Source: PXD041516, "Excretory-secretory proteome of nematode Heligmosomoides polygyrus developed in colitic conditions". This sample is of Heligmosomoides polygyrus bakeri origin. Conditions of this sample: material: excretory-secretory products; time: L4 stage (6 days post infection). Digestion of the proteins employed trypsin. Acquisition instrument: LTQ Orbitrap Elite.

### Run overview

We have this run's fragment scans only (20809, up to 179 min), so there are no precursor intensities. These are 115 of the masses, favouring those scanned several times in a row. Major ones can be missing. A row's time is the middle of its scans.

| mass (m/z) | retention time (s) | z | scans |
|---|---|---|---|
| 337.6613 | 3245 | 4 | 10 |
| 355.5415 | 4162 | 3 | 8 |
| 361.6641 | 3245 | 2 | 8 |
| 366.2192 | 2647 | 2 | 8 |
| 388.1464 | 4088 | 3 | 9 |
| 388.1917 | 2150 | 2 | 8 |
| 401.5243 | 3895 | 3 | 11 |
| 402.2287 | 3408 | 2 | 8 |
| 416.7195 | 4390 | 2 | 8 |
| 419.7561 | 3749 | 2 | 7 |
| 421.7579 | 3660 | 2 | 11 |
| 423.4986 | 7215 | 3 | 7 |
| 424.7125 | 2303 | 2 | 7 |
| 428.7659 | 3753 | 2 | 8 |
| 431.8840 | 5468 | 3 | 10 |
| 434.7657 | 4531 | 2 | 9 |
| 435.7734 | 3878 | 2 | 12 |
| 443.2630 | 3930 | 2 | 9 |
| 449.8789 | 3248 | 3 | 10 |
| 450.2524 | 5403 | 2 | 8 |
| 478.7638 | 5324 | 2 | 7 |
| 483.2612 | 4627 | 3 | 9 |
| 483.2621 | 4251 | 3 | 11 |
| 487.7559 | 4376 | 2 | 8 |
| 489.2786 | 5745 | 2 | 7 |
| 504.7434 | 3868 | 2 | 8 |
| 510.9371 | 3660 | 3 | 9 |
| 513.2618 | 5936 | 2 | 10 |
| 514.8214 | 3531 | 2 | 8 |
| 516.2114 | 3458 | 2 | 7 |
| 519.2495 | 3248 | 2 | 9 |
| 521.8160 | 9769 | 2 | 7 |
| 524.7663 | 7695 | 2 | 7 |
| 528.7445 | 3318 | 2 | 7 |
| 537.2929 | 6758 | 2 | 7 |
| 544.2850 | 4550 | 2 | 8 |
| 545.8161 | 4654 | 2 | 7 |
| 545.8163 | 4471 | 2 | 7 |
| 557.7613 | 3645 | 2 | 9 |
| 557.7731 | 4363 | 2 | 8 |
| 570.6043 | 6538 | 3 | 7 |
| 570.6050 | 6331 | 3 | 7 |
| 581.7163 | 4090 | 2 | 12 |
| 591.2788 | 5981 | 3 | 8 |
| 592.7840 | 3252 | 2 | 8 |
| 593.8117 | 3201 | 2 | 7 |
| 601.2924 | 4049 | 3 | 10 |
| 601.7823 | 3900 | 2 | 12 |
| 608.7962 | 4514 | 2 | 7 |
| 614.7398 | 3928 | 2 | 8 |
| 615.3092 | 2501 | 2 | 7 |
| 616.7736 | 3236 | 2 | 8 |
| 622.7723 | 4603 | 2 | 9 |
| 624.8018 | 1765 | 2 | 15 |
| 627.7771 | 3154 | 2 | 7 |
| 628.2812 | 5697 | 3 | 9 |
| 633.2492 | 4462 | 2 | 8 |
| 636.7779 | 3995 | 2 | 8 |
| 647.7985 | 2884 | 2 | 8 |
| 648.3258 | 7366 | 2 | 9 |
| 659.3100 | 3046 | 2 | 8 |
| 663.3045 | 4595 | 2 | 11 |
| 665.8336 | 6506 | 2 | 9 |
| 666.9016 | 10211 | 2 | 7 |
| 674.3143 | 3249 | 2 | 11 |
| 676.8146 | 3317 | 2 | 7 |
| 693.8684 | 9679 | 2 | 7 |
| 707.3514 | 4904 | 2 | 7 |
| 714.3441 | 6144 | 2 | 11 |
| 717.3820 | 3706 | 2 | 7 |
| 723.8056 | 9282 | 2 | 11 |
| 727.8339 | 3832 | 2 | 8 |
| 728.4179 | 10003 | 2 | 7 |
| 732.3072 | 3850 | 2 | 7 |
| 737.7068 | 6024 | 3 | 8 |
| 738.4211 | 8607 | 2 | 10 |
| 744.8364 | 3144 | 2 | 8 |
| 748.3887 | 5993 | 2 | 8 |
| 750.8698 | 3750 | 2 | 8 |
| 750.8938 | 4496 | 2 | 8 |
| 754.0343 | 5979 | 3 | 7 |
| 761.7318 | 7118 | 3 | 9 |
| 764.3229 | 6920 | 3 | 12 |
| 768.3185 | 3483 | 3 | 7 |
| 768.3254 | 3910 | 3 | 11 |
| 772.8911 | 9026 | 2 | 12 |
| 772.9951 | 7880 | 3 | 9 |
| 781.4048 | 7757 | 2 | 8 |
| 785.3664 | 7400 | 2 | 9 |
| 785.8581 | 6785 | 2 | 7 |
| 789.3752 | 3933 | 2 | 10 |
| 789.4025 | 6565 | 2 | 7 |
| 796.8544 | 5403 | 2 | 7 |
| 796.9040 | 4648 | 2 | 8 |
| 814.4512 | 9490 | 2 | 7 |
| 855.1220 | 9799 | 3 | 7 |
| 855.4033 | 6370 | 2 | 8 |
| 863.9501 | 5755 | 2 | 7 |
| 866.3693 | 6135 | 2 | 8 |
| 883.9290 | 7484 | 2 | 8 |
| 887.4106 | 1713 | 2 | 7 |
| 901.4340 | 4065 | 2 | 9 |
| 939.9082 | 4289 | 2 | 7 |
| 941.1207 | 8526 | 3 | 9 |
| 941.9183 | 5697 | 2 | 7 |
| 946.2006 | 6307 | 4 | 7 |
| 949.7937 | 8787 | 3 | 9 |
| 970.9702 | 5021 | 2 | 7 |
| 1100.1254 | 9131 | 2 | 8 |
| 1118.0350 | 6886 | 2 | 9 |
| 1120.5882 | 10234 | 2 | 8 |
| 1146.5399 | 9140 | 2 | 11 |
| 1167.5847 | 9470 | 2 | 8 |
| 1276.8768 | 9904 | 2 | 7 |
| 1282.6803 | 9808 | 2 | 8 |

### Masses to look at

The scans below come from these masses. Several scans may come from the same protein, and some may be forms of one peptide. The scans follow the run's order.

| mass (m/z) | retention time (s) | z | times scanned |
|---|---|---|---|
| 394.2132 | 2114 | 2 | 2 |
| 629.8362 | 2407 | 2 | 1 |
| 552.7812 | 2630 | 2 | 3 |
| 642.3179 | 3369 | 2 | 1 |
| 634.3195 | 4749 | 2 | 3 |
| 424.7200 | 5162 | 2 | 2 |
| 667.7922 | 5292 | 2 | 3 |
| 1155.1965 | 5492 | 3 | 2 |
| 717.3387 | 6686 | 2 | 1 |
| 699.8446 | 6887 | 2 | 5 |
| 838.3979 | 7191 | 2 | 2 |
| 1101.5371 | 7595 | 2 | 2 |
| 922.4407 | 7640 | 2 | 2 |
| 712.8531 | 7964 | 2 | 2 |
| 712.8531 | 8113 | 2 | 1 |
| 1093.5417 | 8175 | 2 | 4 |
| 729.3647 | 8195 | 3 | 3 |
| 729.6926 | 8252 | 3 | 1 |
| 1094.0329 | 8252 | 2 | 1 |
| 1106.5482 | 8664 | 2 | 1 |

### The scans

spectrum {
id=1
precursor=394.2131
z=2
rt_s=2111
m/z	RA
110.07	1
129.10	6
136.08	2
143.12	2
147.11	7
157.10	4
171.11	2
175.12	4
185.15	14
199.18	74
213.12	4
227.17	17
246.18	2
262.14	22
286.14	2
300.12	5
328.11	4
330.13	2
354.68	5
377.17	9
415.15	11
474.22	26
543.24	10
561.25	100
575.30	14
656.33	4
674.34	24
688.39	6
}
Ion assignments:
m/z 147.11: y1+
m/z 262.14: y2+
m/z 377.17: y3+
m/z 474.22: y4+
m/z 561.25: y5+
m/z 674.34: y6+
m/z 227.17: b2+
m/z 129.10: y1-H2O+
m/z 543.24: y5-H2O+
m/z 656.33: y6-H2O+
m/z 199.18: a2+
m/z 300.12: SPD internal
m/z 328.11: PDD internal
m/z 415.15: SPDD internal
Likeliest peptide: LLSPDDK 50% or LISPDDK 50%
Protein: Apyrase-3 (apy-3, G4WZX9)

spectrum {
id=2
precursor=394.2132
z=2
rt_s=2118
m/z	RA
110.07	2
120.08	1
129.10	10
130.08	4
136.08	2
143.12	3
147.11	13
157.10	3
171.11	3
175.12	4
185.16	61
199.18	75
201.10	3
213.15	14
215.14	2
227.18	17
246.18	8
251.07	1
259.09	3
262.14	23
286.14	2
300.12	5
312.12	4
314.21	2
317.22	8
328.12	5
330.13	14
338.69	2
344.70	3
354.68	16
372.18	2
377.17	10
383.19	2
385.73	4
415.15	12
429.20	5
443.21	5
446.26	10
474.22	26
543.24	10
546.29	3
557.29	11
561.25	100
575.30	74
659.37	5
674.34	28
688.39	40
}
Ion assignments:
m/z 147.11: y1+
m/z 262.14: y2+
m/z 377.17: y3+
m/z 474.22: y4+
m/z 561.25: y5+
m/z 674.34: y6+
m/z 227.18: b2+
m/z 314.21: b3+
m/z 129.10: y1-H2O+
m/z 543.24: y5-H2O+
m/z 199.18: a2+
m/z 300.12: SPD internal
m/z 415.15: SPDD internal
Likeliest peptide: LLSPDDK 50% or LISPDDK 50%
Protein: Apyrase-3 (apy-3, G4WZX9)

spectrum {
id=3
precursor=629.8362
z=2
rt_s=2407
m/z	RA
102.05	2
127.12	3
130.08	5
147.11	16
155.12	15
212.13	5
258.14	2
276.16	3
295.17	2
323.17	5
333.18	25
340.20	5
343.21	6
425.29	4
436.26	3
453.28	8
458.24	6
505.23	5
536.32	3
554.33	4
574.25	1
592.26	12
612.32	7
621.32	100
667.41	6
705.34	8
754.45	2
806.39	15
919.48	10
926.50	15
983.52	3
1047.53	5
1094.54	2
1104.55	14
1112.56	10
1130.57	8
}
Ion assignments:
m/z 147.11: y1+
m/z 276.16: y2+
m/z 333.18: y3+
m/z 505.23: y5+
m/z 592.26: y6+
m/z 705.34: y7+
m/z 806.39: y8+
m/z 919.48: y9+
m/z 1047.53: y10+
m/z 1104.55: y11+
m/z 155.12: b1+
m/z 340.20: b3+
m/z 453.28: b4+
m/z 554.33: b5+
m/z 667.41: b6+
m/z 754.45: b7+
m/z 926.50: b9+
m/z 983.52: b10+
m/z 1112.56: b11+
m/z 258.14: y2-H2O+
m/z 574.25: y6-H2O+
m/z 323.17: b3-NH3+
m/z 436.26: b4-NH3+
m/z 536.32: b5-H2O+
m/z 1094.54: b11-H2O+
m/z 127.12: a1+
m/z 425.29: a4+
m/z 621.32: prec-NH3++
m/z 102.05: Imm-E
Likeliest peptide: [Delta:H(2)C(2)]-KGQLTISGDGEK 90%
Protein: Apyrase-3 (apy-3, G4WZX9)

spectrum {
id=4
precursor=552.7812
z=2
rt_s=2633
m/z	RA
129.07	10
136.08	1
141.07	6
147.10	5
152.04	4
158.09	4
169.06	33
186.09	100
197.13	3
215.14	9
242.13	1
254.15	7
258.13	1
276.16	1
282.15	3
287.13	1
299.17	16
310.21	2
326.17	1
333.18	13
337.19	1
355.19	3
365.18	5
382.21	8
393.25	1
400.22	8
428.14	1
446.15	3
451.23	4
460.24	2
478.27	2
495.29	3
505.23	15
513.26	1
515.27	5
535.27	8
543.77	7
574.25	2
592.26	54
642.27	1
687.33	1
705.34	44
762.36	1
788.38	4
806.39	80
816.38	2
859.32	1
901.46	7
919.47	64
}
Against scan 3, this peptide measures about 154.11 Da lighter. Recurring here: scan 3's y2+, y3+, y5+, y6+, y7+, y8+ and y9+. Shifted by that mass: that scan's b3+ to 186.09 (b2+ here), b4+ to 299.17 (b3+ here), b5+ to 400.22 (b4+ here).
Ion assignments:
m/z 276.16: y2+
m/z 333.18: y3+
m/z 505.23: y5+
m/z 592.26: y6+
m/z 705.34: y7+
m/z 806.39: y8+
m/z 919.47: y9+
m/z 460.24: y9++
m/z 186.09: b2+
m/z 299.17: b3+
m/z 400.22: b4+
m/z 574.25: y6-H2O+
m/z 687.33: y7-H2O+
m/z 788.38: y8-H2O+
m/z 901.46: y9-H2O+
m/z 451.23: y9-H2O++
m/z 515.27: y10-H2O++
m/z 169.06: b2-NH3+
m/z 382.21: b4-H2O+
m/z 495.29: b5-H2O+
m/z 158.09: a2+
m/z 543.77: prec-H2O++
m/z 197.13: LT-H2O internal
m/z 215.14: LT internal
Likeliest peptide: GQLTISGDGEK 99%
Protein: Apyrase-3 (apy-3, G4WZX9)

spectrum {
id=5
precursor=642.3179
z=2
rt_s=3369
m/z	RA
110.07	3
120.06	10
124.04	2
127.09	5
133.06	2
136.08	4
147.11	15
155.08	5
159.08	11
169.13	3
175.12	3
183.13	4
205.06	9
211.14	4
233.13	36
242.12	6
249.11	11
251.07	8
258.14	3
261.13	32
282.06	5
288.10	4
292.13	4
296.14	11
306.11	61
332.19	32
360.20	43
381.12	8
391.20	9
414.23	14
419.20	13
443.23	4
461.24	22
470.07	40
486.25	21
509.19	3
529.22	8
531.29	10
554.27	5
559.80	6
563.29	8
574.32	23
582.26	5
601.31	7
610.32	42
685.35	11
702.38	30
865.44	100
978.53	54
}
Ion assignments:
m/z 147.11: y1+
m/z 332.19: y3+
m/z 461.24: y4+
m/z 574.32: y5+
m/z 702.38: y6+
m/z 865.44: y7+
m/z 978.53: y8+
m/z 563.29: y9++
m/z 306.11: b3+
m/z 419.20: b4+
m/z 582.26: b5+
m/z 258.14: y2-NH3+
m/z 685.35: y6-NH3+
m/z 531.29: y9-CH4SO++
m/z 288.10: b3-H2O+
m/z 391.20: a4+
m/z 554.27: a5+
m/z 610.32: prec-CH4SO++
m/z 205.06: GM[Oxidation] internal
m/z 233.13: M[Oxidation]I-CO internal
m/z 261.13: M[Oxidation]I internal
m/z 292.13: YQ internal
m/z 136.08: Imm-Y
Likeliest peptide: TGM[Oxidation]IYQIEGQK 99%
Protein: Apyrase-3 (apy-3, G4WZX9)

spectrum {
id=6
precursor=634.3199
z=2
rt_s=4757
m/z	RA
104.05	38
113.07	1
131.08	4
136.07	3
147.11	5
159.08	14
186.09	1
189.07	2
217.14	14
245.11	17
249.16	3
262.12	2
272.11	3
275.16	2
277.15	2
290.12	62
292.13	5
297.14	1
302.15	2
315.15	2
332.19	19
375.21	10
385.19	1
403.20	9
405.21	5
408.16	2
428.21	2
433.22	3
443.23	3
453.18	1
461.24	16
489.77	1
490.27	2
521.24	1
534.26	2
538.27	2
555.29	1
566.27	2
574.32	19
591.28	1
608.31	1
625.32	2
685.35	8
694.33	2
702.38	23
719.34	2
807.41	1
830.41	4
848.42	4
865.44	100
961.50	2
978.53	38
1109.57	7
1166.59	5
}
Compared with scan 5, the neutral mass is about 16.00 Da lighter. The peaks in common include that scan's y1+, y3+, y4+, y5+, y6+, y7+ and y8+. Moved by the same mass, divided by the ion's charge: that scan's b3+ to 290.12, b4+ to 403.20, b5+ to 566.27, y9++ to 555.29.
Ion assignments:
m/z 147.11: y1+
m/z 332.19: y3+
m/z 461.24: y4+
m/z 574.32: y5+
m/z 702.38: y6+
m/z 865.44: y7+
m/z 433.22: y7++
m/z 978.53: y8+
m/z 489.77: y8++
m/z 1109.57: y9+
m/z 555.29: y9++
m/z 1166.59: y10+
m/z 159.08: b2+
m/z 290.12: b3+
m/z 403.20: b4+
m/z 566.27: b5+
m/z 694.33: b6+
m/z 807.41: b7+
m/z 443.23: y4-H2O+
m/z 685.35: y6-NH3+
m/z 848.42: y7-NH3+
m/z 961.50: y8-NH3+
m/z 385.19: b4-H2O+
m/z 131.08: a2+
m/z 262.12: a3+
m/z 375.21: a4+
m/z 538.27: a5+
m/z 625.32: prec-H2O++
m/z 186.09: GQ internal
m/z 189.07: GM internal
m/z 302.15: GMI internal
m/z 405.21: IYQ internal
m/z 428.21: QIEG internal
m/z 534.26: YQIE internal
m/z 104.05: Imm-M
m/z 136.07: Imm-Y
Likeliest peptide: TGMIYQIEGQK 99%
Protein: Apyrase-3 (apy-3, G4WZX9)

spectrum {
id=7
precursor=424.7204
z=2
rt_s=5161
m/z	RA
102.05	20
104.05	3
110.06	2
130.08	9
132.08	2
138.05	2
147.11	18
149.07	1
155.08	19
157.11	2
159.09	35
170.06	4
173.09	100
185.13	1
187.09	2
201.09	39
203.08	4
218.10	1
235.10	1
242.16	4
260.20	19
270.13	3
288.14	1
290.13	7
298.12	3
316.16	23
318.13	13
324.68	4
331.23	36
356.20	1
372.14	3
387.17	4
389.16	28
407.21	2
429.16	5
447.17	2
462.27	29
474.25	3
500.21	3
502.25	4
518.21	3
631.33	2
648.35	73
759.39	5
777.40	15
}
Ion assignments:
m/z 147.11: y1+
m/z 260.20: y2+
m/z 331.23: y3+
m/z 462.27: y4+
m/z 648.35: y5+
m/z 324.68: y5++
m/z 777.40: y6+
m/z 201.09: b2+
m/z 387.17: b3+
m/z 518.21: b4+
m/z 631.33: y5-NH3+
m/z 316.16: y5-NH3++
m/z 759.39: y6-H2O+
m/z 173.09: a2+
m/z 185.13: AL internal
m/z 203.08: MA internal
m/z 290.13: WM-CO internal
m/z 318.13: WM internal
m/z 389.16: WMA internal
m/z 429.16: EWM-H2O internal
m/z 447.17: EWM internal
m/z 502.25: WMAL internal
m/z 102.05: Imm-E
m/z 104.05: Imm-M
m/z 159.09: Imm-W
Likeliest peptide: AEWMALK 99%
Protein: Apyrase-3 (apy-3, G4WZX9)

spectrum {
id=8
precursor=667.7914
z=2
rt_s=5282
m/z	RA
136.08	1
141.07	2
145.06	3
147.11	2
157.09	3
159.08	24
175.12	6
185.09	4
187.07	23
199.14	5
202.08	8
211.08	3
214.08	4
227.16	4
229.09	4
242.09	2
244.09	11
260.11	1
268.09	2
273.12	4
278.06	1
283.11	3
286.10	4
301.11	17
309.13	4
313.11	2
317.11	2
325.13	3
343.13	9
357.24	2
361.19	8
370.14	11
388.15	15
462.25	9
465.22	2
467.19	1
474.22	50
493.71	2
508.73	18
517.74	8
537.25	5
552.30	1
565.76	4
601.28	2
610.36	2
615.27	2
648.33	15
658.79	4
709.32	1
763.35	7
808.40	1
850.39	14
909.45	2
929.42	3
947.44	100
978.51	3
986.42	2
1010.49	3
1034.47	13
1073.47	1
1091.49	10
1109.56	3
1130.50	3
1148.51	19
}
Ion assignments:
m/z 175.12: y1+
m/z 462.25: y3+
m/z 648.33: y4+
m/z 763.35: y5+
m/z 850.39: y6+
m/z 947.44: y7+
m/z 474.22: y7++
m/z 1034.47: y8+
m/z 517.74: y8++
m/z 1091.49: y9+
m/z 1148.51: y10+
m/z 187.07: b2+
m/z 244.09: b3+
m/z 301.11: b4+
m/z 388.15: b5+
m/z 929.42: y7-H2O+
m/z 465.22: y7-H2O++
m/z 508.73: y8-H2O++
m/z 1073.47: y9-H2O+
m/z 537.25: y9-H2O++
m/z 1130.50: y10-H2O+
m/z 565.76: y10-H2O++
m/z 601.28: y11-H2O++
m/z 283.11: b4-H2O+
m/z 370.14: b5-H2O+
m/z 467.19: b6-H2O+
m/z 159.08: a2+
m/z 273.12: a4+
m/z 658.79: prec-H2O++
m/z 145.06: GS internal
m/z 185.09: SP internal
m/z 202.08: GGS internal
Likeliest peptide: DAGGSPSDWTWR 99%
Protein: Apyrase-3 (apy-3, G4WZX9)

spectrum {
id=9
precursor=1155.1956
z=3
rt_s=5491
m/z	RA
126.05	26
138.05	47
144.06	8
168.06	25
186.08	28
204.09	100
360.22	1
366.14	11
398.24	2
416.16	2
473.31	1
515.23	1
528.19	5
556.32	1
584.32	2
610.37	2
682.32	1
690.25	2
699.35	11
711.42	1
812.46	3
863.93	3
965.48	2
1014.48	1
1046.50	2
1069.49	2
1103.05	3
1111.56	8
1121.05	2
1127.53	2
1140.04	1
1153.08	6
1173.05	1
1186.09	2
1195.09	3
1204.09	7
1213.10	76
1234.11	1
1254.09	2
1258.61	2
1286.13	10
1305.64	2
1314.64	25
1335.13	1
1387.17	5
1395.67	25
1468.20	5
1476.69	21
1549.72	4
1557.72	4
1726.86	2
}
Ion assignments:
m/z 360.22: y3+
m/z 473.31: y4+
m/z 610.37: y5+
m/z 711.42: y6+
m/z 812.46: y7+
m/z 398.24: b4+
m/z 584.32: b5+
m/z 699.35: b6+
m/z 1069.49: b10+
m/z 1046.50: y19-NH3++
m/z 682.32: b6-NH3+
m/z 556.32: a5+
m/z 138.05: ox HexNAc fragment
m/z 144.06: ox HexNAc fragment
m/z 168.06: ox HexNAc-2H2O
m/z 186.08: ox HexNAc-H2O
m/z 204.09: ox HexNAc
m/z 366.14: ox HexHexNAc
m/z 528.19: ox Hex2HexNAc
m/z 1111.56: Y0++
m/z 1213.10: Y1++
m/z 1286.13: Y1+Fuc++
m/z 1314.64: Y2++
m/z 1395.67: Y3++
m/z 1476.69: Y4++
m/z 1557.72: Y5++
m/z 416.16: NWD internal
m/z 515.23: VNWD internal
Likeliest peptide: IAVNWDPSADQN[Glycan:HexNAc3Hex3Fuc1]VTTHLNVK 90%
Protein: Apyrase-3 (apy-3, G4WZX9)

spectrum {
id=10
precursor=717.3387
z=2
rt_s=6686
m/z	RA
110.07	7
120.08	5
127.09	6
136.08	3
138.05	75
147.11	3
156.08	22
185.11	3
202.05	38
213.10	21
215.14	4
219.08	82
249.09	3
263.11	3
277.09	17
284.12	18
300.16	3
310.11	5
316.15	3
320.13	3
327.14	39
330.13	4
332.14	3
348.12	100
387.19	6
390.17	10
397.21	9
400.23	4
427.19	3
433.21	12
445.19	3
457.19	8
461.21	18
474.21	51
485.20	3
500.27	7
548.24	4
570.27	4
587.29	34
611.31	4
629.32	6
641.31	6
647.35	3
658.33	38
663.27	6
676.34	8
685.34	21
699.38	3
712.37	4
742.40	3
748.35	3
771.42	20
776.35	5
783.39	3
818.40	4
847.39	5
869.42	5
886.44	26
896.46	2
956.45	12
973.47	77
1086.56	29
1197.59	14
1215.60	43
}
Ion assignments:
m/z 156.08: y1+
m/z 213.10: y2+
m/z 327.14: y3+
m/z 474.21: y4+
m/z 587.29: y5+
m/z 658.33: y6+
m/z 771.42: y7+
m/z 886.44: y8+
m/z 973.47: y9+
m/z 1086.56: y10+
m/z 1215.60: y11+
m/z 219.08: b2+
m/z 348.12: b3+
m/z 461.21: b4+
m/z 548.24: b5+
m/z 663.27: b6+
m/z 776.35: b7+
m/z 847.39: b8+
m/z 310.11: y3-NH3+
m/z 570.27: y5-NH3+
m/z 641.31: y6-NH3+
m/z 869.42: y8-NH3+
m/z 956.45: y9-NH3+
m/z 1197.59: y11-H2O+
m/z 284.12: b3-CH4SO+
m/z 397.21: b4-CH4SO+
m/z 783.39: b8-CH4SO+
m/z 320.13: a3+
m/z 433.21: a4+
m/z 748.35: a7+
m/z 685.34: prec-CH4SO++
m/z 249.09: M[Oxidation]E-CO internal
m/z 277.09: M[Oxidation]E internal
m/z 300.16: DLA internal
m/z 316.15: LSD internal
m/z 387.19: SDLA internal
m/z 390.17: M[Oxidation]EL internal
m/z 445.19: ELSD internal
m/z 110.07: Imm-H
m/z 120.08: Imm-F
Likeliest peptide: AM[Oxidation]ELSDLALFNGH 99%
Protein: Apyrase-3 (apy-3, G4WZX9)

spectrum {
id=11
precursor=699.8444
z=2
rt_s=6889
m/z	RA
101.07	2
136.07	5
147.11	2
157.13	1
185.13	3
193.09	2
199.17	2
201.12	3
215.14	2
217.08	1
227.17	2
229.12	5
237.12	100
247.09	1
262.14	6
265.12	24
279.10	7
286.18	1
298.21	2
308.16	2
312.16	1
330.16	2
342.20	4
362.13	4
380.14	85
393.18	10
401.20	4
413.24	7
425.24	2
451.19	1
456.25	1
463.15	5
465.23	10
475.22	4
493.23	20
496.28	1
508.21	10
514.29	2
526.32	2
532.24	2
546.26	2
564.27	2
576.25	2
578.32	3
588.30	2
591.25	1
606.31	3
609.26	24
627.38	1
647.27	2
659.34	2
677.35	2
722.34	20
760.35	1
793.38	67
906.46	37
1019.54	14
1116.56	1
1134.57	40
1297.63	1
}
Ion assignments:
m/z 147.11: y1+
m/z 262.14: y2+
m/z 393.18: y3+
m/z 508.21: y4+
m/z 609.26: y5+
m/z 722.34: y6+
m/z 793.38: y7+
m/z 906.46: y8+
m/z 1019.54: y9+
m/z 1134.57: y10+
m/z 1297.63: y11+
m/z 265.12: b2+
m/z 380.14: b3+
m/z 493.23: b4+
m/z 606.31: b5+
m/z 677.35: b6+
m/z 591.25: y5-H2O+
m/z 1116.56: y10-H2O+
m/z 362.13: b3-H2O+
m/z 475.22: b4-H2O+
m/z 588.30: b5-H2O+
m/z 659.34: b6-H2O+
m/z 237.12: a2+
m/z 465.23: a4+
m/z 578.32: a5+
m/z 157.13: IA-CO internal
m/z 185.13: IA internal
m/z 201.12: DL-CO internal
m/z 215.14: IT internal
m/z 217.08: TD internal
m/z 227.17: LI internal
m/z 229.12: DL internal
m/z 279.10: YD internal
m/z 286.18: AIT internal
m/z 298.21: LIA internal
m/z 312.16: ITD-H2O internal
m/z 330.16: ITD internal
m/z 342.20: DLI internal
m/z 401.20: AITD internal
m/z 413.24: DLIA internal
m/z 136.07: Imm-Y
Likeliest peptide: TYDLIAITDMDK 99%
Protein: Apyrase-3 (apy-3, G4WZX9)

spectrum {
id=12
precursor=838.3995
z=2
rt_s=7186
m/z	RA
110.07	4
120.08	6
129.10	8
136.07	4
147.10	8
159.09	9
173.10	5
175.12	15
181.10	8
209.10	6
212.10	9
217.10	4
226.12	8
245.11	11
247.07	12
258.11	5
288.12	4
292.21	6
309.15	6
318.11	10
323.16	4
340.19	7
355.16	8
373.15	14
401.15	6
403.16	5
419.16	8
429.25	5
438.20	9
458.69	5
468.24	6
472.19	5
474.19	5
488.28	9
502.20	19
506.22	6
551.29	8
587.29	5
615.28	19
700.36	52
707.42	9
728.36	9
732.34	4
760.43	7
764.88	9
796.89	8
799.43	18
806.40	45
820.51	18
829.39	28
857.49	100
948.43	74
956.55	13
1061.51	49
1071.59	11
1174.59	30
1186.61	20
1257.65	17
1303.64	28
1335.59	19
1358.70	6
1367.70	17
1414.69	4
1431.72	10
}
Ion assignments:
m/z 175.12: y1+
m/z 488.28: y4+
m/z 700.36: y6+
m/z 799.43: y7+
m/z 948.43: y8+
m/z 1061.51: y9+
m/z 1174.59: y10+
m/z 1303.64: y11+
m/z 764.88: y13++
m/z 373.15: b3+
m/z 502.20: b4+
m/z 615.28: b5+
m/z 728.36: b6+
m/z 181.10: b2-CH4SO+
m/z 309.15: b3-CH4SO+
m/z 438.20: b4-CH4SO+
m/z 217.10: a2+
m/z 587.29: a5+
m/z 806.40: prec-CH4SO++
m/z 829.39: prec-H2O++
m/z 226.12: PQ internal
m/z 258.11: QE internal
m/z 468.24: PQEL internal
Likeliest peptide: M[Oxidation]PQELIC[Methylthio]VPDVVDR 95%
Protein: Apyrase-3 (apy-3, G4WZX9)

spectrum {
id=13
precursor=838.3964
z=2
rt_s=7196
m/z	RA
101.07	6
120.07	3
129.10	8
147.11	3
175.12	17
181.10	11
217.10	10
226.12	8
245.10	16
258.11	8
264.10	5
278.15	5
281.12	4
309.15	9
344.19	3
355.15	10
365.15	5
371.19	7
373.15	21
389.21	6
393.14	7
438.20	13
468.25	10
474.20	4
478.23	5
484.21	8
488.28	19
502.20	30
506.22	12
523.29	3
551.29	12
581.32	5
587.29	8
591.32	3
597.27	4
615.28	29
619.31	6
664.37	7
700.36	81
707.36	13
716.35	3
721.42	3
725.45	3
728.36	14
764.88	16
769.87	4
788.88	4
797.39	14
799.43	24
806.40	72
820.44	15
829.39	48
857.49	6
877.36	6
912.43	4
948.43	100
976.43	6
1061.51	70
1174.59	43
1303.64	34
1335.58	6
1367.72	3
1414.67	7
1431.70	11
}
Same precursor as scan 12 and at about the same time. Shared peaks include scan 12's y4+, y6+, y7+, y8+, y9+, y10+, y11+ and y13++.
Ion assignments:
m/z 175.12: y1+
m/z 389.21: y3+
m/z 488.28: y4+
m/z 700.36: y6+
m/z 799.43: y7+
m/z 948.43: y8+
m/z 1061.51: y9+
m/z 1174.59: y10+
m/z 1303.64: y11+
m/z 1431.70: y12+
m/z 716.35: y12++
m/z 764.88: y13++
m/z 245.10: b2+
m/z 373.15: b3+
m/z 502.20: b4+
m/z 615.28: b5+
m/z 728.36: b6+
m/z 877.36: b7+
m/z 976.43: b8+
m/z 1414.67: y12-NH3+
m/z 181.10: b2-CH4SO+
m/z 309.15: b3-CH4SO+
m/z 438.20: b4-CH4SO+
m/z 551.29: b5-CH4SO+
m/z 597.27: b5-H2O+
m/z 664.37: b6-CH4SO+
m/z 912.43: b8-CH4SO+
m/z 217.10: a2+
m/z 474.20: a4+
m/z 587.29: a5+
m/z 806.40: prec-CH4SO++
m/z 829.39: prec-H2O++
m/z 226.12: PQ internal
m/z 258.11: QE internal
m/z 371.19: QEL internal
m/z 468.25: PQEL internal
m/z 101.07: Imm-Q
Likeliest peptide: M[Oxidation]PQELIC[Methylthio]VPDVVDR 95%
Protein: Apyrase-3 (apy-3, G4WZX9)

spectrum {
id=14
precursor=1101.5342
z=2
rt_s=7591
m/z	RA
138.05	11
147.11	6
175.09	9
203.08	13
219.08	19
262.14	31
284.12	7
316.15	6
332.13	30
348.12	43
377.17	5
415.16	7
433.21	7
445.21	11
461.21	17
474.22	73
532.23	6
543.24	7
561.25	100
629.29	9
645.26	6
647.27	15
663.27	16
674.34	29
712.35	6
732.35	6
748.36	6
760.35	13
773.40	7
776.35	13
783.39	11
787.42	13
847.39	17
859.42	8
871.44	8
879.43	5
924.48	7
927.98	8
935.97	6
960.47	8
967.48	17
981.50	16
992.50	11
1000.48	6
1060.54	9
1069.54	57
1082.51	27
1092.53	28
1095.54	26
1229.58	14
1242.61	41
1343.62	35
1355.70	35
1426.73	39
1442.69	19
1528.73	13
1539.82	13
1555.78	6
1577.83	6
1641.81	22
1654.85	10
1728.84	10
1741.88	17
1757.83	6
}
Relative to scan 10, this peptide measures about 768.39 Da heavier. Shared peaks include scan 10's b2+, b3+, b4+, b6+, b7+ and b8+. Moved by the same mass: that scan's y1+ to 924.48 (y8+ here), y2+ to 981.50 (y9+ here), y3+ to 1095.54 (y10+ here), y4+ to 1242.61 (y11+ here), y5+ to 1355.70 (y12+ here).
Ion assignments:
m/z 147.11: y1+
m/z 262.14: y2+
m/z 377.17: y3+
m/z 474.22: y4+
m/z 561.25: y5+
m/z 674.34: y6+
m/z 787.42: y7+
m/z 924.48: y8+
m/z 981.50: y9+
m/z 1095.54: y10+
m/z 1242.61: y11+
m/z 1355.70: y12+
m/z 1426.73: y13+
m/z 1539.82: y14+
m/z 1654.85: y15+
m/z 1741.88: y16+
m/z 871.44: y16++
m/z 927.98: y17++
m/z 992.50: y18++
m/z 219.08: b2+
m/z 348.12: b3+
m/z 461.21: b4+
m/z 663.27: b6+
m/z 776.35: b7+
m/z 847.39: b8+
m/z 960.47: b9+
m/z 1528.73: b14+
m/z 543.24: y5-H2O+
m/z 284.12: b3-CH4SO+
m/z 645.26: b6-H2O+
m/z 712.35: b7-CH4SO+
m/z 783.39: b8-CH4SO+
m/z 1577.83: b15-CH4SO+
m/z 433.21: a4+
m/z 748.36: a7+
m/z 1069.54: prec-CH4SO++
m/z 1092.53: prec-H2O++
m/z 316.15: LSD internal
Likeliest peptide: AM[Oxidation]ELSDLALFNGHLISPDDK 90%
Protein: Apyrase-3 (apy-3, G4WZX9)

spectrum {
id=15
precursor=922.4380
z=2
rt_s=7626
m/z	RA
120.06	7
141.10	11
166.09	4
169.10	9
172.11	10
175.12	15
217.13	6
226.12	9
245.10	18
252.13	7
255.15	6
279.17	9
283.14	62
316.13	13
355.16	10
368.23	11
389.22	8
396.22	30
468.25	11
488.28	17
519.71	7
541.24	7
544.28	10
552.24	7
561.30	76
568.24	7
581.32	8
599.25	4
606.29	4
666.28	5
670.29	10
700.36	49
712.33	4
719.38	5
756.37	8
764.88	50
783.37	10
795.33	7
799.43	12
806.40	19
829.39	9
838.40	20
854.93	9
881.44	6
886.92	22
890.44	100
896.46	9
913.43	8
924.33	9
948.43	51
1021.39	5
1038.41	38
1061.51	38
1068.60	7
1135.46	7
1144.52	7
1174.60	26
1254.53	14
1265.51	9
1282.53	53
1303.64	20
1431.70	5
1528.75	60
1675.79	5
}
Relative to scan 12, this peptide measures about 168.08 Da heavier. Shared peaks include scan 12's y4+, y6+, y7+, y8+, y9+, y10+, y11+ and y13++. Shifted by that mass: that scan's b3+ to 541.24 (b5+ here), b4+ to 670.29 (b6+ here), b5+ to 783.37 (b7+ here).
Ion assignments:
m/z 175.12: y1+
m/z 389.22: y3+
m/z 488.28: y4+
m/z 700.36: y6+
m/z 799.43: y7+
m/z 948.43: y8+
m/z 1061.51: y9+
m/z 1174.60: y10+
m/z 1303.64: y11+
m/z 1431.70: y12+
m/z 1528.75: y13+
m/z 764.88: y13++
m/z 1675.79: y14+
m/z 838.40: y14++
m/z 886.92: y15++
m/z 169.10: b2+
m/z 316.13: b3+
m/z 541.24: b5+
m/z 670.29: b6+
m/z 783.37: b7+
m/z 896.46: b8+
m/z 1144.52: b10+
m/z 756.37: y13-NH3++
m/z 806.40: y14-CH4SO++
m/z 829.39: y14-H2O++
m/z 854.93: y15-CH4SO++
m/z 606.29: b6-CH4SO+
m/z 719.38: b7-CH4SO+
m/z 141.10: a2+
m/z 890.44: prec-CH4SO++
m/z 913.43: prec-H2O++
m/z 226.12: PQ internal
m/z 245.10: PM[Oxidation] internal
m/z 355.16: PQE internal
m/z 468.25: PQEL internal
m/z 599.25: PM[Oxidation]PQE internal
m/z 712.33: PM[Oxidation]PQEL internal
Likeliest peptide: APM[Oxidation]PQELIC[Methylthio]VPDVVDR 99%
Protein: Apyrase-3 (apy-3, G4WZX9)

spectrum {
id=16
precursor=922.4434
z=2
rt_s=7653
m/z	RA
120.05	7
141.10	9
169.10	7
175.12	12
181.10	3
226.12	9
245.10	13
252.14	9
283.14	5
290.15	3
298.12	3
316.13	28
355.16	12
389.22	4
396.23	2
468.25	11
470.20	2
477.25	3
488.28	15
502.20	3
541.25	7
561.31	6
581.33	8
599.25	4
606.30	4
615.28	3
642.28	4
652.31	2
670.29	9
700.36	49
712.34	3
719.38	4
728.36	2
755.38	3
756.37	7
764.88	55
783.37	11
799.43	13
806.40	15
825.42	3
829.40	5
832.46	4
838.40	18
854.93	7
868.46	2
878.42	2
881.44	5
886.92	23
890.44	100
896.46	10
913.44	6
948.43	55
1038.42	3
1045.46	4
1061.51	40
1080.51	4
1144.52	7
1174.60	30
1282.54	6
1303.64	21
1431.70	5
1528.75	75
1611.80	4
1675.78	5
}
The same precursor as scan 15 and at about the same time. The peaks in common include that scan's y10+, y11+, y12+, y13+, y13++, y14+, y14++ and y15++.
Ion assignments:
m/z 175.12: y1+
m/z 290.15: y2+
m/z 389.22: y3+
m/z 488.28: y4+
m/z 700.36: y6+
m/z 799.43: y7+
m/z 948.43: y8+
m/z 1061.51: y9+
m/z 1174.60: y10+
m/z 1303.64: y11+
m/z 1431.70: y12+
m/z 1528.75: y13+
m/z 764.88: y13++
m/z 1675.78: y14+
m/z 838.40: y14++
m/z 886.92: y15++
m/z 169.10: b2+
m/z 316.13: b3+
m/z 541.25: b5+
m/z 670.29: b6+
m/z 783.37: b7+
m/z 896.46: b8+
m/z 1045.46: b9+
m/z 1144.52: b10+
m/z 756.37: y13-NH3++
m/z 1611.80: y14-CH4SO+
m/z 806.40: y14-CH4SO++
m/z 829.40: y14-H2O++
m/z 854.93: y15-CH4SO++
m/z 878.42: y15-NH3++
m/z 252.14: b3-CH4SO+
m/z 298.12: b3-H2O+
m/z 477.25: b5-CH4SO+
m/z 719.38: b7-CH4SO+
m/z 832.46: b8-CH4SO+
m/z 141.10: a2+
m/z 755.38: a7+
m/z 868.46: a8+
m/z 890.44: prec-CH4SO++
m/z 913.44: prec-H2O++
m/z 226.12: PQ internal
m/z 245.10: PM[Oxidation] internal
m/z 355.16: PQE internal
m/z 468.25: PQEL internal
m/z 502.20: M[Oxidation]PQE internal
m/z 581.33: PQELI internal
m/z 599.25: PM[Oxidation]PQE internal
m/z 712.34: PM[Oxidation]PQEL internal
Likeliest peptide: APM[Oxidation]PQELIC[Methylthio]VPDVVDR 99%
Protein: Apyrase-3 (apy-3, G4WZX9)

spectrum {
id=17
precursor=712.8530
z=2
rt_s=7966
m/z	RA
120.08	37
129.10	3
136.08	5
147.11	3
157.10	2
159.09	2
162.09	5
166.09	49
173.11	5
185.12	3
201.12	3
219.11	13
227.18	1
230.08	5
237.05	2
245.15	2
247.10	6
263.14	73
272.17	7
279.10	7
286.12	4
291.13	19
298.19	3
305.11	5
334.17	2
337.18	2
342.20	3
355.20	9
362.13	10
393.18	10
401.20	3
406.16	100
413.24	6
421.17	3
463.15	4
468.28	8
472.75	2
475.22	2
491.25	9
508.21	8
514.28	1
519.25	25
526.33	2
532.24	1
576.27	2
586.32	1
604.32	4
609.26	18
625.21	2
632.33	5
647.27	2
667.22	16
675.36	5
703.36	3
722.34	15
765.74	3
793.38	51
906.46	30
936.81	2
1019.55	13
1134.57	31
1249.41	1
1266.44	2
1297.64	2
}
Against scan 11, the neutral mass is about 26.02 Da heavier. Shared peaks include scan 11's y4+, y5+, y6+, y7+, y8+, y9+, y10+ and y11+. Moved by the same mass: scan 11's b2+ to 291.13, b3+ to 406.16, b4+ to 519.25, b5+ to 632.33, b6+ to 703.36.
Ion assignments:
m/z 147.11: y1+
m/z 393.18: y3+
m/z 508.21: y4+
m/z 609.26: y5+
m/z 722.34: y6+
m/z 793.38: y7+
m/z 906.46: y8+
m/z 1019.55: y9+
m/z 1134.57: y10+
m/z 1297.64: y11+
m/z 291.13: b2+
m/z 406.16: b3+
m/z 519.25: b4+
m/z 632.33: b5+
m/z 703.36: b6+
m/z 263.14: a2+
m/z 491.25: a4+
m/z 227.18: LI internal
m/z 279.10: YD internal
m/z 342.20: DLI internal
m/z 401.20: AITD internal
m/z 413.24: DLIA internal
m/z 136.08: Imm-Y
Likeliest peptide: [Delta:H(2)C(2)]-TYDLIAITDMDK 90%
Protein: Apyrase-3 (apy-3, G4WZX9)

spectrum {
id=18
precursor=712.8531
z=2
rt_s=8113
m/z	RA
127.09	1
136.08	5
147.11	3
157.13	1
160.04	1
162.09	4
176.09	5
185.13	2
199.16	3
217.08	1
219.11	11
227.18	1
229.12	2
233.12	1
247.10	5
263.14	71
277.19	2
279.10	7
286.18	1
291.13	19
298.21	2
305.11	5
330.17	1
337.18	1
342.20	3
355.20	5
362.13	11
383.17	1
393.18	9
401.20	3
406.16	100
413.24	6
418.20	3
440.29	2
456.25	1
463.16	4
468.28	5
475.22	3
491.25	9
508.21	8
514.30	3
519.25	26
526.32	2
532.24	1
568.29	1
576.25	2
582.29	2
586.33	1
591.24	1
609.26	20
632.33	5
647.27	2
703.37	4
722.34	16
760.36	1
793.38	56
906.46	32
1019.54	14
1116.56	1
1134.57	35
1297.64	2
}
The same precursor as scan 17, but 2 min later. Recurring here: scan 17's y4+, y5+, y6+, y7+, y8+, y9+, y10+ and y11+.
Ion assignments:
m/z 147.11: y1+
m/z 393.18: y3+
m/z 508.21: y4+
m/z 609.26: y5+
m/z 722.34: y6+
m/z 793.38: y7+
m/z 906.46: y8+
m/z 1019.54: y9+
m/z 1134.57: y10+
m/z 1297.64: y11+
m/z 291.13: b2+
m/z 406.16: b3+
m/z 519.25: b4+
m/z 632.33: b5+
m/z 703.37: b6+
m/z 591.24: y5-H2O+
m/z 1116.56: y10-H2O+
m/z 263.14: a2+
m/z 491.25: a4+
m/z 185.13: IA internal
m/z 217.08: TD internal
m/z 227.18: LI internal
m/z 229.12: DL internal
m/z 279.10: YD internal
m/z 286.18: AIT internal
m/z 330.17: ITD internal
m/z 342.20: DLI internal
m/z 401.20: AITD internal
m/z 413.24: DLIA internal
m/z 136.08: Imm-Y
Likeliest peptide: [Delta:H(2)C(2)]-TYDLIAITDMDK 80%
Protein: Apyrase-3 (apy-3, G4WZX9), if the peptide is right

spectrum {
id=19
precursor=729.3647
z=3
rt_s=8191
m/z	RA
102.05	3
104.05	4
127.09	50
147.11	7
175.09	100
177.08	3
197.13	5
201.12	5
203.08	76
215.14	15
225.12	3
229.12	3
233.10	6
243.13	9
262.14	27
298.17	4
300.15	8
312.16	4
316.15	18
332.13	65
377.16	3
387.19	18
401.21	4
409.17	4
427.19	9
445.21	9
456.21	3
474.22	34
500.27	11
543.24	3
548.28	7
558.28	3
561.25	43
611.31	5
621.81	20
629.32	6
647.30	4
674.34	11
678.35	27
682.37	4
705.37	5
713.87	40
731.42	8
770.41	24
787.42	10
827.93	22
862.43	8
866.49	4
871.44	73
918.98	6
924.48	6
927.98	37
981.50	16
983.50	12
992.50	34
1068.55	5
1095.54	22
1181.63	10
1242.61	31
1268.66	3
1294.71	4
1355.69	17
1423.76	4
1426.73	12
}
Against scan 14, this peptide measures about 15.98 Da lighter. The peaks in common include scan 14's y9+, y10+, y11+, y12+, y13+, y16++, y17++ and y18++.
Ion assignments:
m/z 147.11: y1+
m/z 262.14: y2+
m/z 474.22: y4+
m/z 561.25: y5+
m/z 674.34: y6+
m/z 787.42: y7+
m/z 924.48: y8+
m/z 981.50: y9+
m/z 1095.54: y10+
m/z 548.28: y10++
m/z 1242.61: y11+
m/z 621.81: y11++
m/z 1355.69: y12+
m/z 678.35: y12++
m/z 1426.73: y13+
m/z 713.87: y13++
m/z 770.41: y14++
m/z 827.93: y15++
m/z 871.44: y16++
m/z 927.98: y17++
m/z 992.50: y18++
m/z 203.08: b2+
m/z 332.13: b3+
m/z 456.21: y4-H2O+
m/z 543.24: y5-H2O+
m/z 862.43: y16-H2O++
m/z 918.98: y17-H2O++
m/z 983.50: y18-H2O++
m/z 175.09: a2+
m/z 215.14: EL-CO internal
m/z 225.12: EL-H2O internal
m/z 229.12: DL internal
m/z 243.13: EL internal
m/z 300.15: DLA internal
m/z 316.15: LSD internal
m/z 387.19: SDLA internal
m/z 102.05: Imm-E
m/z 104.05: Imm-M
Likeliest peptide: AMELSDLALFNGHLISPDDK 99%
Protein: Apyrase-3 (apy-3, G4WZX9)

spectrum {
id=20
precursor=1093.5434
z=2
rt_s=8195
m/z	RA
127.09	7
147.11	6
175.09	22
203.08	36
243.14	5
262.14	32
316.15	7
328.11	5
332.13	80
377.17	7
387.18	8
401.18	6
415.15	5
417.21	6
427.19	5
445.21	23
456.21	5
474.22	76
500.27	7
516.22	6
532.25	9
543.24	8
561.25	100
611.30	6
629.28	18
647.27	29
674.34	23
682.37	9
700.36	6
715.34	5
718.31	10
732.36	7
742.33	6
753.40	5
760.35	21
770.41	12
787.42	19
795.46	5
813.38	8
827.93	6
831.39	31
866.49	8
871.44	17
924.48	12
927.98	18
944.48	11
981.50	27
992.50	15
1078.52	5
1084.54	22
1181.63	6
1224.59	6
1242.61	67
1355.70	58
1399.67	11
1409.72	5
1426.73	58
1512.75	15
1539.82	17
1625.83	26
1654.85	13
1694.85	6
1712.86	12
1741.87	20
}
Same neutral mass as scan 19, in a different charge state and at about the same time. The peaks in common include that scan's y11+, y12+, y13+, y14++, y15++, y16++, y17++ and y18++.
Ion assignments:
m/z 147.11: y1+
m/z 262.14: y2+
m/z 377.17: y3+
m/z 474.22: y4+
m/z 561.25: y5+
m/z 674.34: y6+
m/z 787.42: y7+
m/z 924.48: y8+
m/z 981.50: y9+
m/z 1242.61: y11+
m/z 1355.70: y12+
m/z 1426.73: y13+
m/z 1539.82: y14+
m/z 770.41: y14++
m/z 1654.85: y15+
m/z 827.93: y15++
m/z 1741.87: y16+
m/z 871.44: y16++
m/z 927.98: y17++
m/z 992.50: y18++
m/z 203.08: b2+
m/z 332.13: b3+
m/z 445.21: b4+
m/z 532.25: b5+
m/z 647.27: b6+
m/z 760.35: b7+
m/z 831.39: b8+
m/z 944.48: b9+
m/z 1399.67: b13+
m/z 1512.75: b14+
m/z 1625.83: b15+
m/z 1712.86: b16+
m/z 456.21: y4-H2O+
m/z 543.24: y5-H2O+
m/z 1078.52: y10-NH3+
m/z 1224.59: y11-H2O+
m/z 1409.72: y13-NH3+
m/z 813.38: b8-H2O+
m/z 1694.85: b16-H2O+
m/z 175.09: a2+
m/z 417.21: a4+
m/z 732.36: a7+
m/z 1084.54: prec-H2O++
m/z 243.14: EL internal
m/z 316.15: LSD internal
m/z 328.11: PDD internal
m/z 415.15: SPDD internal
Likeliest peptide: AMELSDLALFNGHLISPDDK 99%
Protein: Apyrase-3 (apy-3, G4WZX9)

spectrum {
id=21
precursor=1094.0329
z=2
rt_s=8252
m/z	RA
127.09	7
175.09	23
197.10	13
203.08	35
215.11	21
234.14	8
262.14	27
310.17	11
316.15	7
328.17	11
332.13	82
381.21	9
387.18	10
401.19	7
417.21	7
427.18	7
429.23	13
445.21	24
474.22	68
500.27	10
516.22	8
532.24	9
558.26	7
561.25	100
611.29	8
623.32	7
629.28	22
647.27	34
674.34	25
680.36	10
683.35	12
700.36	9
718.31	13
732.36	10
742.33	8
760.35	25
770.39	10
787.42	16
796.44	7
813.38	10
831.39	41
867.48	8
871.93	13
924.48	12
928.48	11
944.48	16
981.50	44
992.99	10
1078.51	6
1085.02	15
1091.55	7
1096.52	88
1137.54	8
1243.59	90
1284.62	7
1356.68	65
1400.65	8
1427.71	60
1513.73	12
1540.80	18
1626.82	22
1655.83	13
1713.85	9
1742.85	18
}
Relative to scan 19, the neutral mass is about 0.98 Da heavier. Recurring here: that scan's b3+, y2+, y4+, y5+, y6+, y7+, y8+ and y9+. Shifted by that mass, divided by the ion's charge: that scan's y10+ to 1096.52, y11+ to 1243.59, y12+ to 1356.68, y13+ to 1427.71, y16++ to 871.93.
Ion assignments:
m/z 262.14: y2+
m/z 474.22: y4+
m/z 561.25: y5+
m/z 674.34: y6+
m/z 787.42: y7+
m/z 924.48: y8+
m/z 981.50: y9+
m/z 1096.52: y10+
m/z 1243.59: y11+
m/z 1356.68: y12+
m/z 1427.71: y13+
m/z 1540.80: y14+
m/z 1655.83: y15+
m/z 1742.85: y16+
m/z 871.93: y16++
m/z 928.48: y17++
m/z 992.99: y18++
m/z 203.08: b2+
m/z 332.13: b3+
m/z 445.21: b4+
m/z 532.24: b5+
m/z 647.27: b6+
m/z 760.35: b7+
m/z 831.39: b8+
m/z 944.48: b9+
m/z 1091.55: b10+
m/z 1400.65: b13+
m/z 1513.73: b14+
m/z 1626.82: b15+
m/z 1713.85: b16+
m/z 770.39: y7-NH3+
m/z 1078.51: y10-H2O+
m/z 813.38: b8-H2O+
m/z 175.09: a2+
m/z 417.21: a4+
m/z 732.36: a7+
m/z 1085.02: prec-H2O++
m/z 316.15: LSD internal
m/z 387.18: SDLA internal
m/z 429.23: LSDL internal
Likeliest peptide: AMELSDLALFN[Deamidated]GHLISPDDK 99%
Protein: Apyrase-3 (apy-3, G4WZX9)

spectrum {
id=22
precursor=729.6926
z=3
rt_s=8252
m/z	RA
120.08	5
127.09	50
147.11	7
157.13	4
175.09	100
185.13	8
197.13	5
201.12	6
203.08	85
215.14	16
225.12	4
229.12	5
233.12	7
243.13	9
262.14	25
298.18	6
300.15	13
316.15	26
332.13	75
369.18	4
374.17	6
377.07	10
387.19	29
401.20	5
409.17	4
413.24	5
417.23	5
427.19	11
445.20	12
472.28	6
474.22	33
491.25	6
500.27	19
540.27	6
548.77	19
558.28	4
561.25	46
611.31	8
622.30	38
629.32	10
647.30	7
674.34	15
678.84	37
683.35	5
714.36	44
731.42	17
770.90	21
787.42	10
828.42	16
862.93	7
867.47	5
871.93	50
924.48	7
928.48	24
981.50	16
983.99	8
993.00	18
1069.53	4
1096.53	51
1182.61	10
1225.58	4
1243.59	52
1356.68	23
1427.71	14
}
The same neutral mass as scan 21, at another charge and at about the same time. Shared peaks include scan 21's y9+, y10+, y11+, y12+, y13+, y16++, y17++ and y18++.
Ion assignments:
m/z 147.11: y1+
m/z 262.14: y2+
m/z 474.22: y4+
m/z 561.25: y5+
m/z 674.34: y6+
m/z 787.42: y7+
m/z 924.48: y8+
m/z 981.50: y9+
m/z 491.25: y9++
m/z 1096.53: y10+
m/z 548.77: y10++
m/z 1243.59: y11+
m/z 622.30: y11++
m/z 1356.68: y12+
m/z 678.84: y12++
m/z 1427.71: y13+
m/z 714.36: y13++
m/z 770.90: y14++
m/z 828.42: y15++
m/z 871.93: y16++
m/z 928.48: y17++
m/z 993.00: y18++
m/z 203.08: b2+
m/z 332.13: b3+
m/z 1225.58: y11-H2O+
m/z 862.93: y16-H2O++
m/z 983.99: y18-H2O++
m/z 175.09: a2+
m/z 185.13: LA internal
m/z 215.14: EL-CO internal
m/z 225.12: EL-H2O internal
m/z 229.12: DL internal
m/z 243.13: EL internal
m/z 300.15: DLA internal
m/z 316.15: LSD internal
m/z 387.19: SDLA internal
m/z 413.24: DLAL internal
m/z 120.08: Imm-F
Likeliest peptide: AMELSDLALFN[Deamidated]GHLISPDDK 99%
Protein: Apyrase-3 (apy-3, G4WZX9)

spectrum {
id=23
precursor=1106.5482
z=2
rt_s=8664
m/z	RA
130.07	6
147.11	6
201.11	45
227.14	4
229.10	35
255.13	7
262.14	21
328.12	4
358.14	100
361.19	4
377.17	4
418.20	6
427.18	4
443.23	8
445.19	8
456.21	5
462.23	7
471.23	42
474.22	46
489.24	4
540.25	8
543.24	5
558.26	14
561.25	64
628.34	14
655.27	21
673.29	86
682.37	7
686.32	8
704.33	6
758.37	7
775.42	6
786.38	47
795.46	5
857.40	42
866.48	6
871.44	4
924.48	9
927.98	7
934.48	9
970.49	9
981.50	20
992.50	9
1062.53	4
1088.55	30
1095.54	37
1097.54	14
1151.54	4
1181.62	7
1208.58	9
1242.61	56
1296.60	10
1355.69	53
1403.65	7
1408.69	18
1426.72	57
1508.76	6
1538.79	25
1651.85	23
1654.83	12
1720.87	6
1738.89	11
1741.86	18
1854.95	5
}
Relative to scan 19, the neutral mass is about 26.01 Da heavier. Recurring here: that scan's y9+, y10+, y11+, y12+, y13+, y16++, y17++ and y18++. Shifted by that mass: that scan's b2+ to 229.10, b3+ to 358.14.
Ion assignments:
m/z 147.11: y1+
m/z 262.14: y2+
m/z 377.17: y3+
m/z 474.22: y4+
m/z 561.25: y5+
m/z 924.48: y8+
m/z 981.50: y9+
m/z 1095.54: y10+
m/z 1242.61: y11+
m/z 1355.69: y12+
m/z 1426.72: y13+
m/z 1654.83: y15+
m/z 1741.86: y16+
m/z 871.44: y16++
m/z 1854.95: y17+
m/z 927.98: y17++
m/z 992.50: y18++
m/z 229.10: b2+
m/z 358.14: b3+
m/z 471.23: b4+
m/z 558.26: b5+
m/z 673.29: b6+
m/z 786.38: b7+
m/z 857.40: b8+
m/z 970.49: b9+
m/z 1651.85: b15+
m/z 1738.89: b16+
m/z 456.21: y4-H2O+
m/z 543.24: y5-H2O+
m/z 540.25: b5-H2O+
m/z 655.27: b6-H2O+
m/z 1720.87: b16-H2O+
m/z 201.11: a2+
m/z 443.23: a4+
m/z 758.37: a7+
m/z 1097.54: prec-H2O++
m/z 445.19: ELSD internal
Likeliest peptide: [Delta:H(2)C(2)]-AMELSDLALFNGHLISPDDK 90%
Protein: Apyrase-3 (apy-3, G4WZX9)

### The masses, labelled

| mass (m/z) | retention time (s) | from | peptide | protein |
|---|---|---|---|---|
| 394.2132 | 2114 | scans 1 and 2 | LLSPDDK (I or L uncertain) | apy-3 |
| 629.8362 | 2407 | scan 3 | [Delta:H(2)C(2)]-KGQLTISGDGEK | apy-3 |
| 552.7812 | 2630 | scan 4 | GQLTISGDGEK | apy-3 |
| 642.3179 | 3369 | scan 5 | TGM[Oxidation]IYQIEGQK | apy-3 |
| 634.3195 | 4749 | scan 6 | TGMIYQIEGQK | apy-3 |
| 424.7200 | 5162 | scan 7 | AEWMALK | apy-3 |
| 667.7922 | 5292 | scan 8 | DAGGSPSDWTWR | apy-3 |
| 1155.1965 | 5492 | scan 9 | IAVNWDPSADQN[Glycan:HexNAc3Hex3Fuc1]VTTHLNVK | apy-3 |
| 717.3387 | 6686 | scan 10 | AM[Oxidation]ELSDLALFNGH | apy-3 |
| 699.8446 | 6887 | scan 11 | TYDLIAITDMDK | apy-3 |
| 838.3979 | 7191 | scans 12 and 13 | M[Oxidation]PQELIC[Methylthio]VPDVVDR | apy-3 |
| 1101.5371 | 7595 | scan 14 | AM[Oxidation]ELSDLALFNGHLISPDDK | apy-3 |
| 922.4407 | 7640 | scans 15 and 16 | APM[Oxidation]PQELIC[Methylthio]VPDVVDR | apy-3 |
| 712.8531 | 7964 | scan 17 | [Delta:H(2)C(2)]-TYDLIAITDMDK | apy-3 |
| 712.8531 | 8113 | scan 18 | [Delta:H(2)C(2)]-TYDLIAITDMDK (uncertain) | apy-3, if the peptide is right |
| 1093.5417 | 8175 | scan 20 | AMELSDLALFNGHLISPDDK | apy-3 |
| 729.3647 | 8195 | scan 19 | AMELSDLALFNGHLISPDDK | apy-3 |
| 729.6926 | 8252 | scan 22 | AMELSDLALFN[Deamidated]GHLISPDDK | apy-3 |
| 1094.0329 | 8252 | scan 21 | AMELSDLALFN[Deamidated]GHLISPDDK | apy-3 |
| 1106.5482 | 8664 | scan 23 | [Delta:H(2)C(2)]-AMELSDLALFNGHLISPDDK | apy-3 |

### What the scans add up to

- Scans 1, 2, 3, 4, 5, 6, 7, 8, 9, 10, 11, 12, 13, 14, 15, 16, 17, 19, 20, 21, 22 and 23: 12 peptides of Apyrase-3 (apy-3, G4WZX9). These scans cover residues 24-63, 68-99, 102-132 and 152-158 of its 343 residues. Scan 18 may belong here too.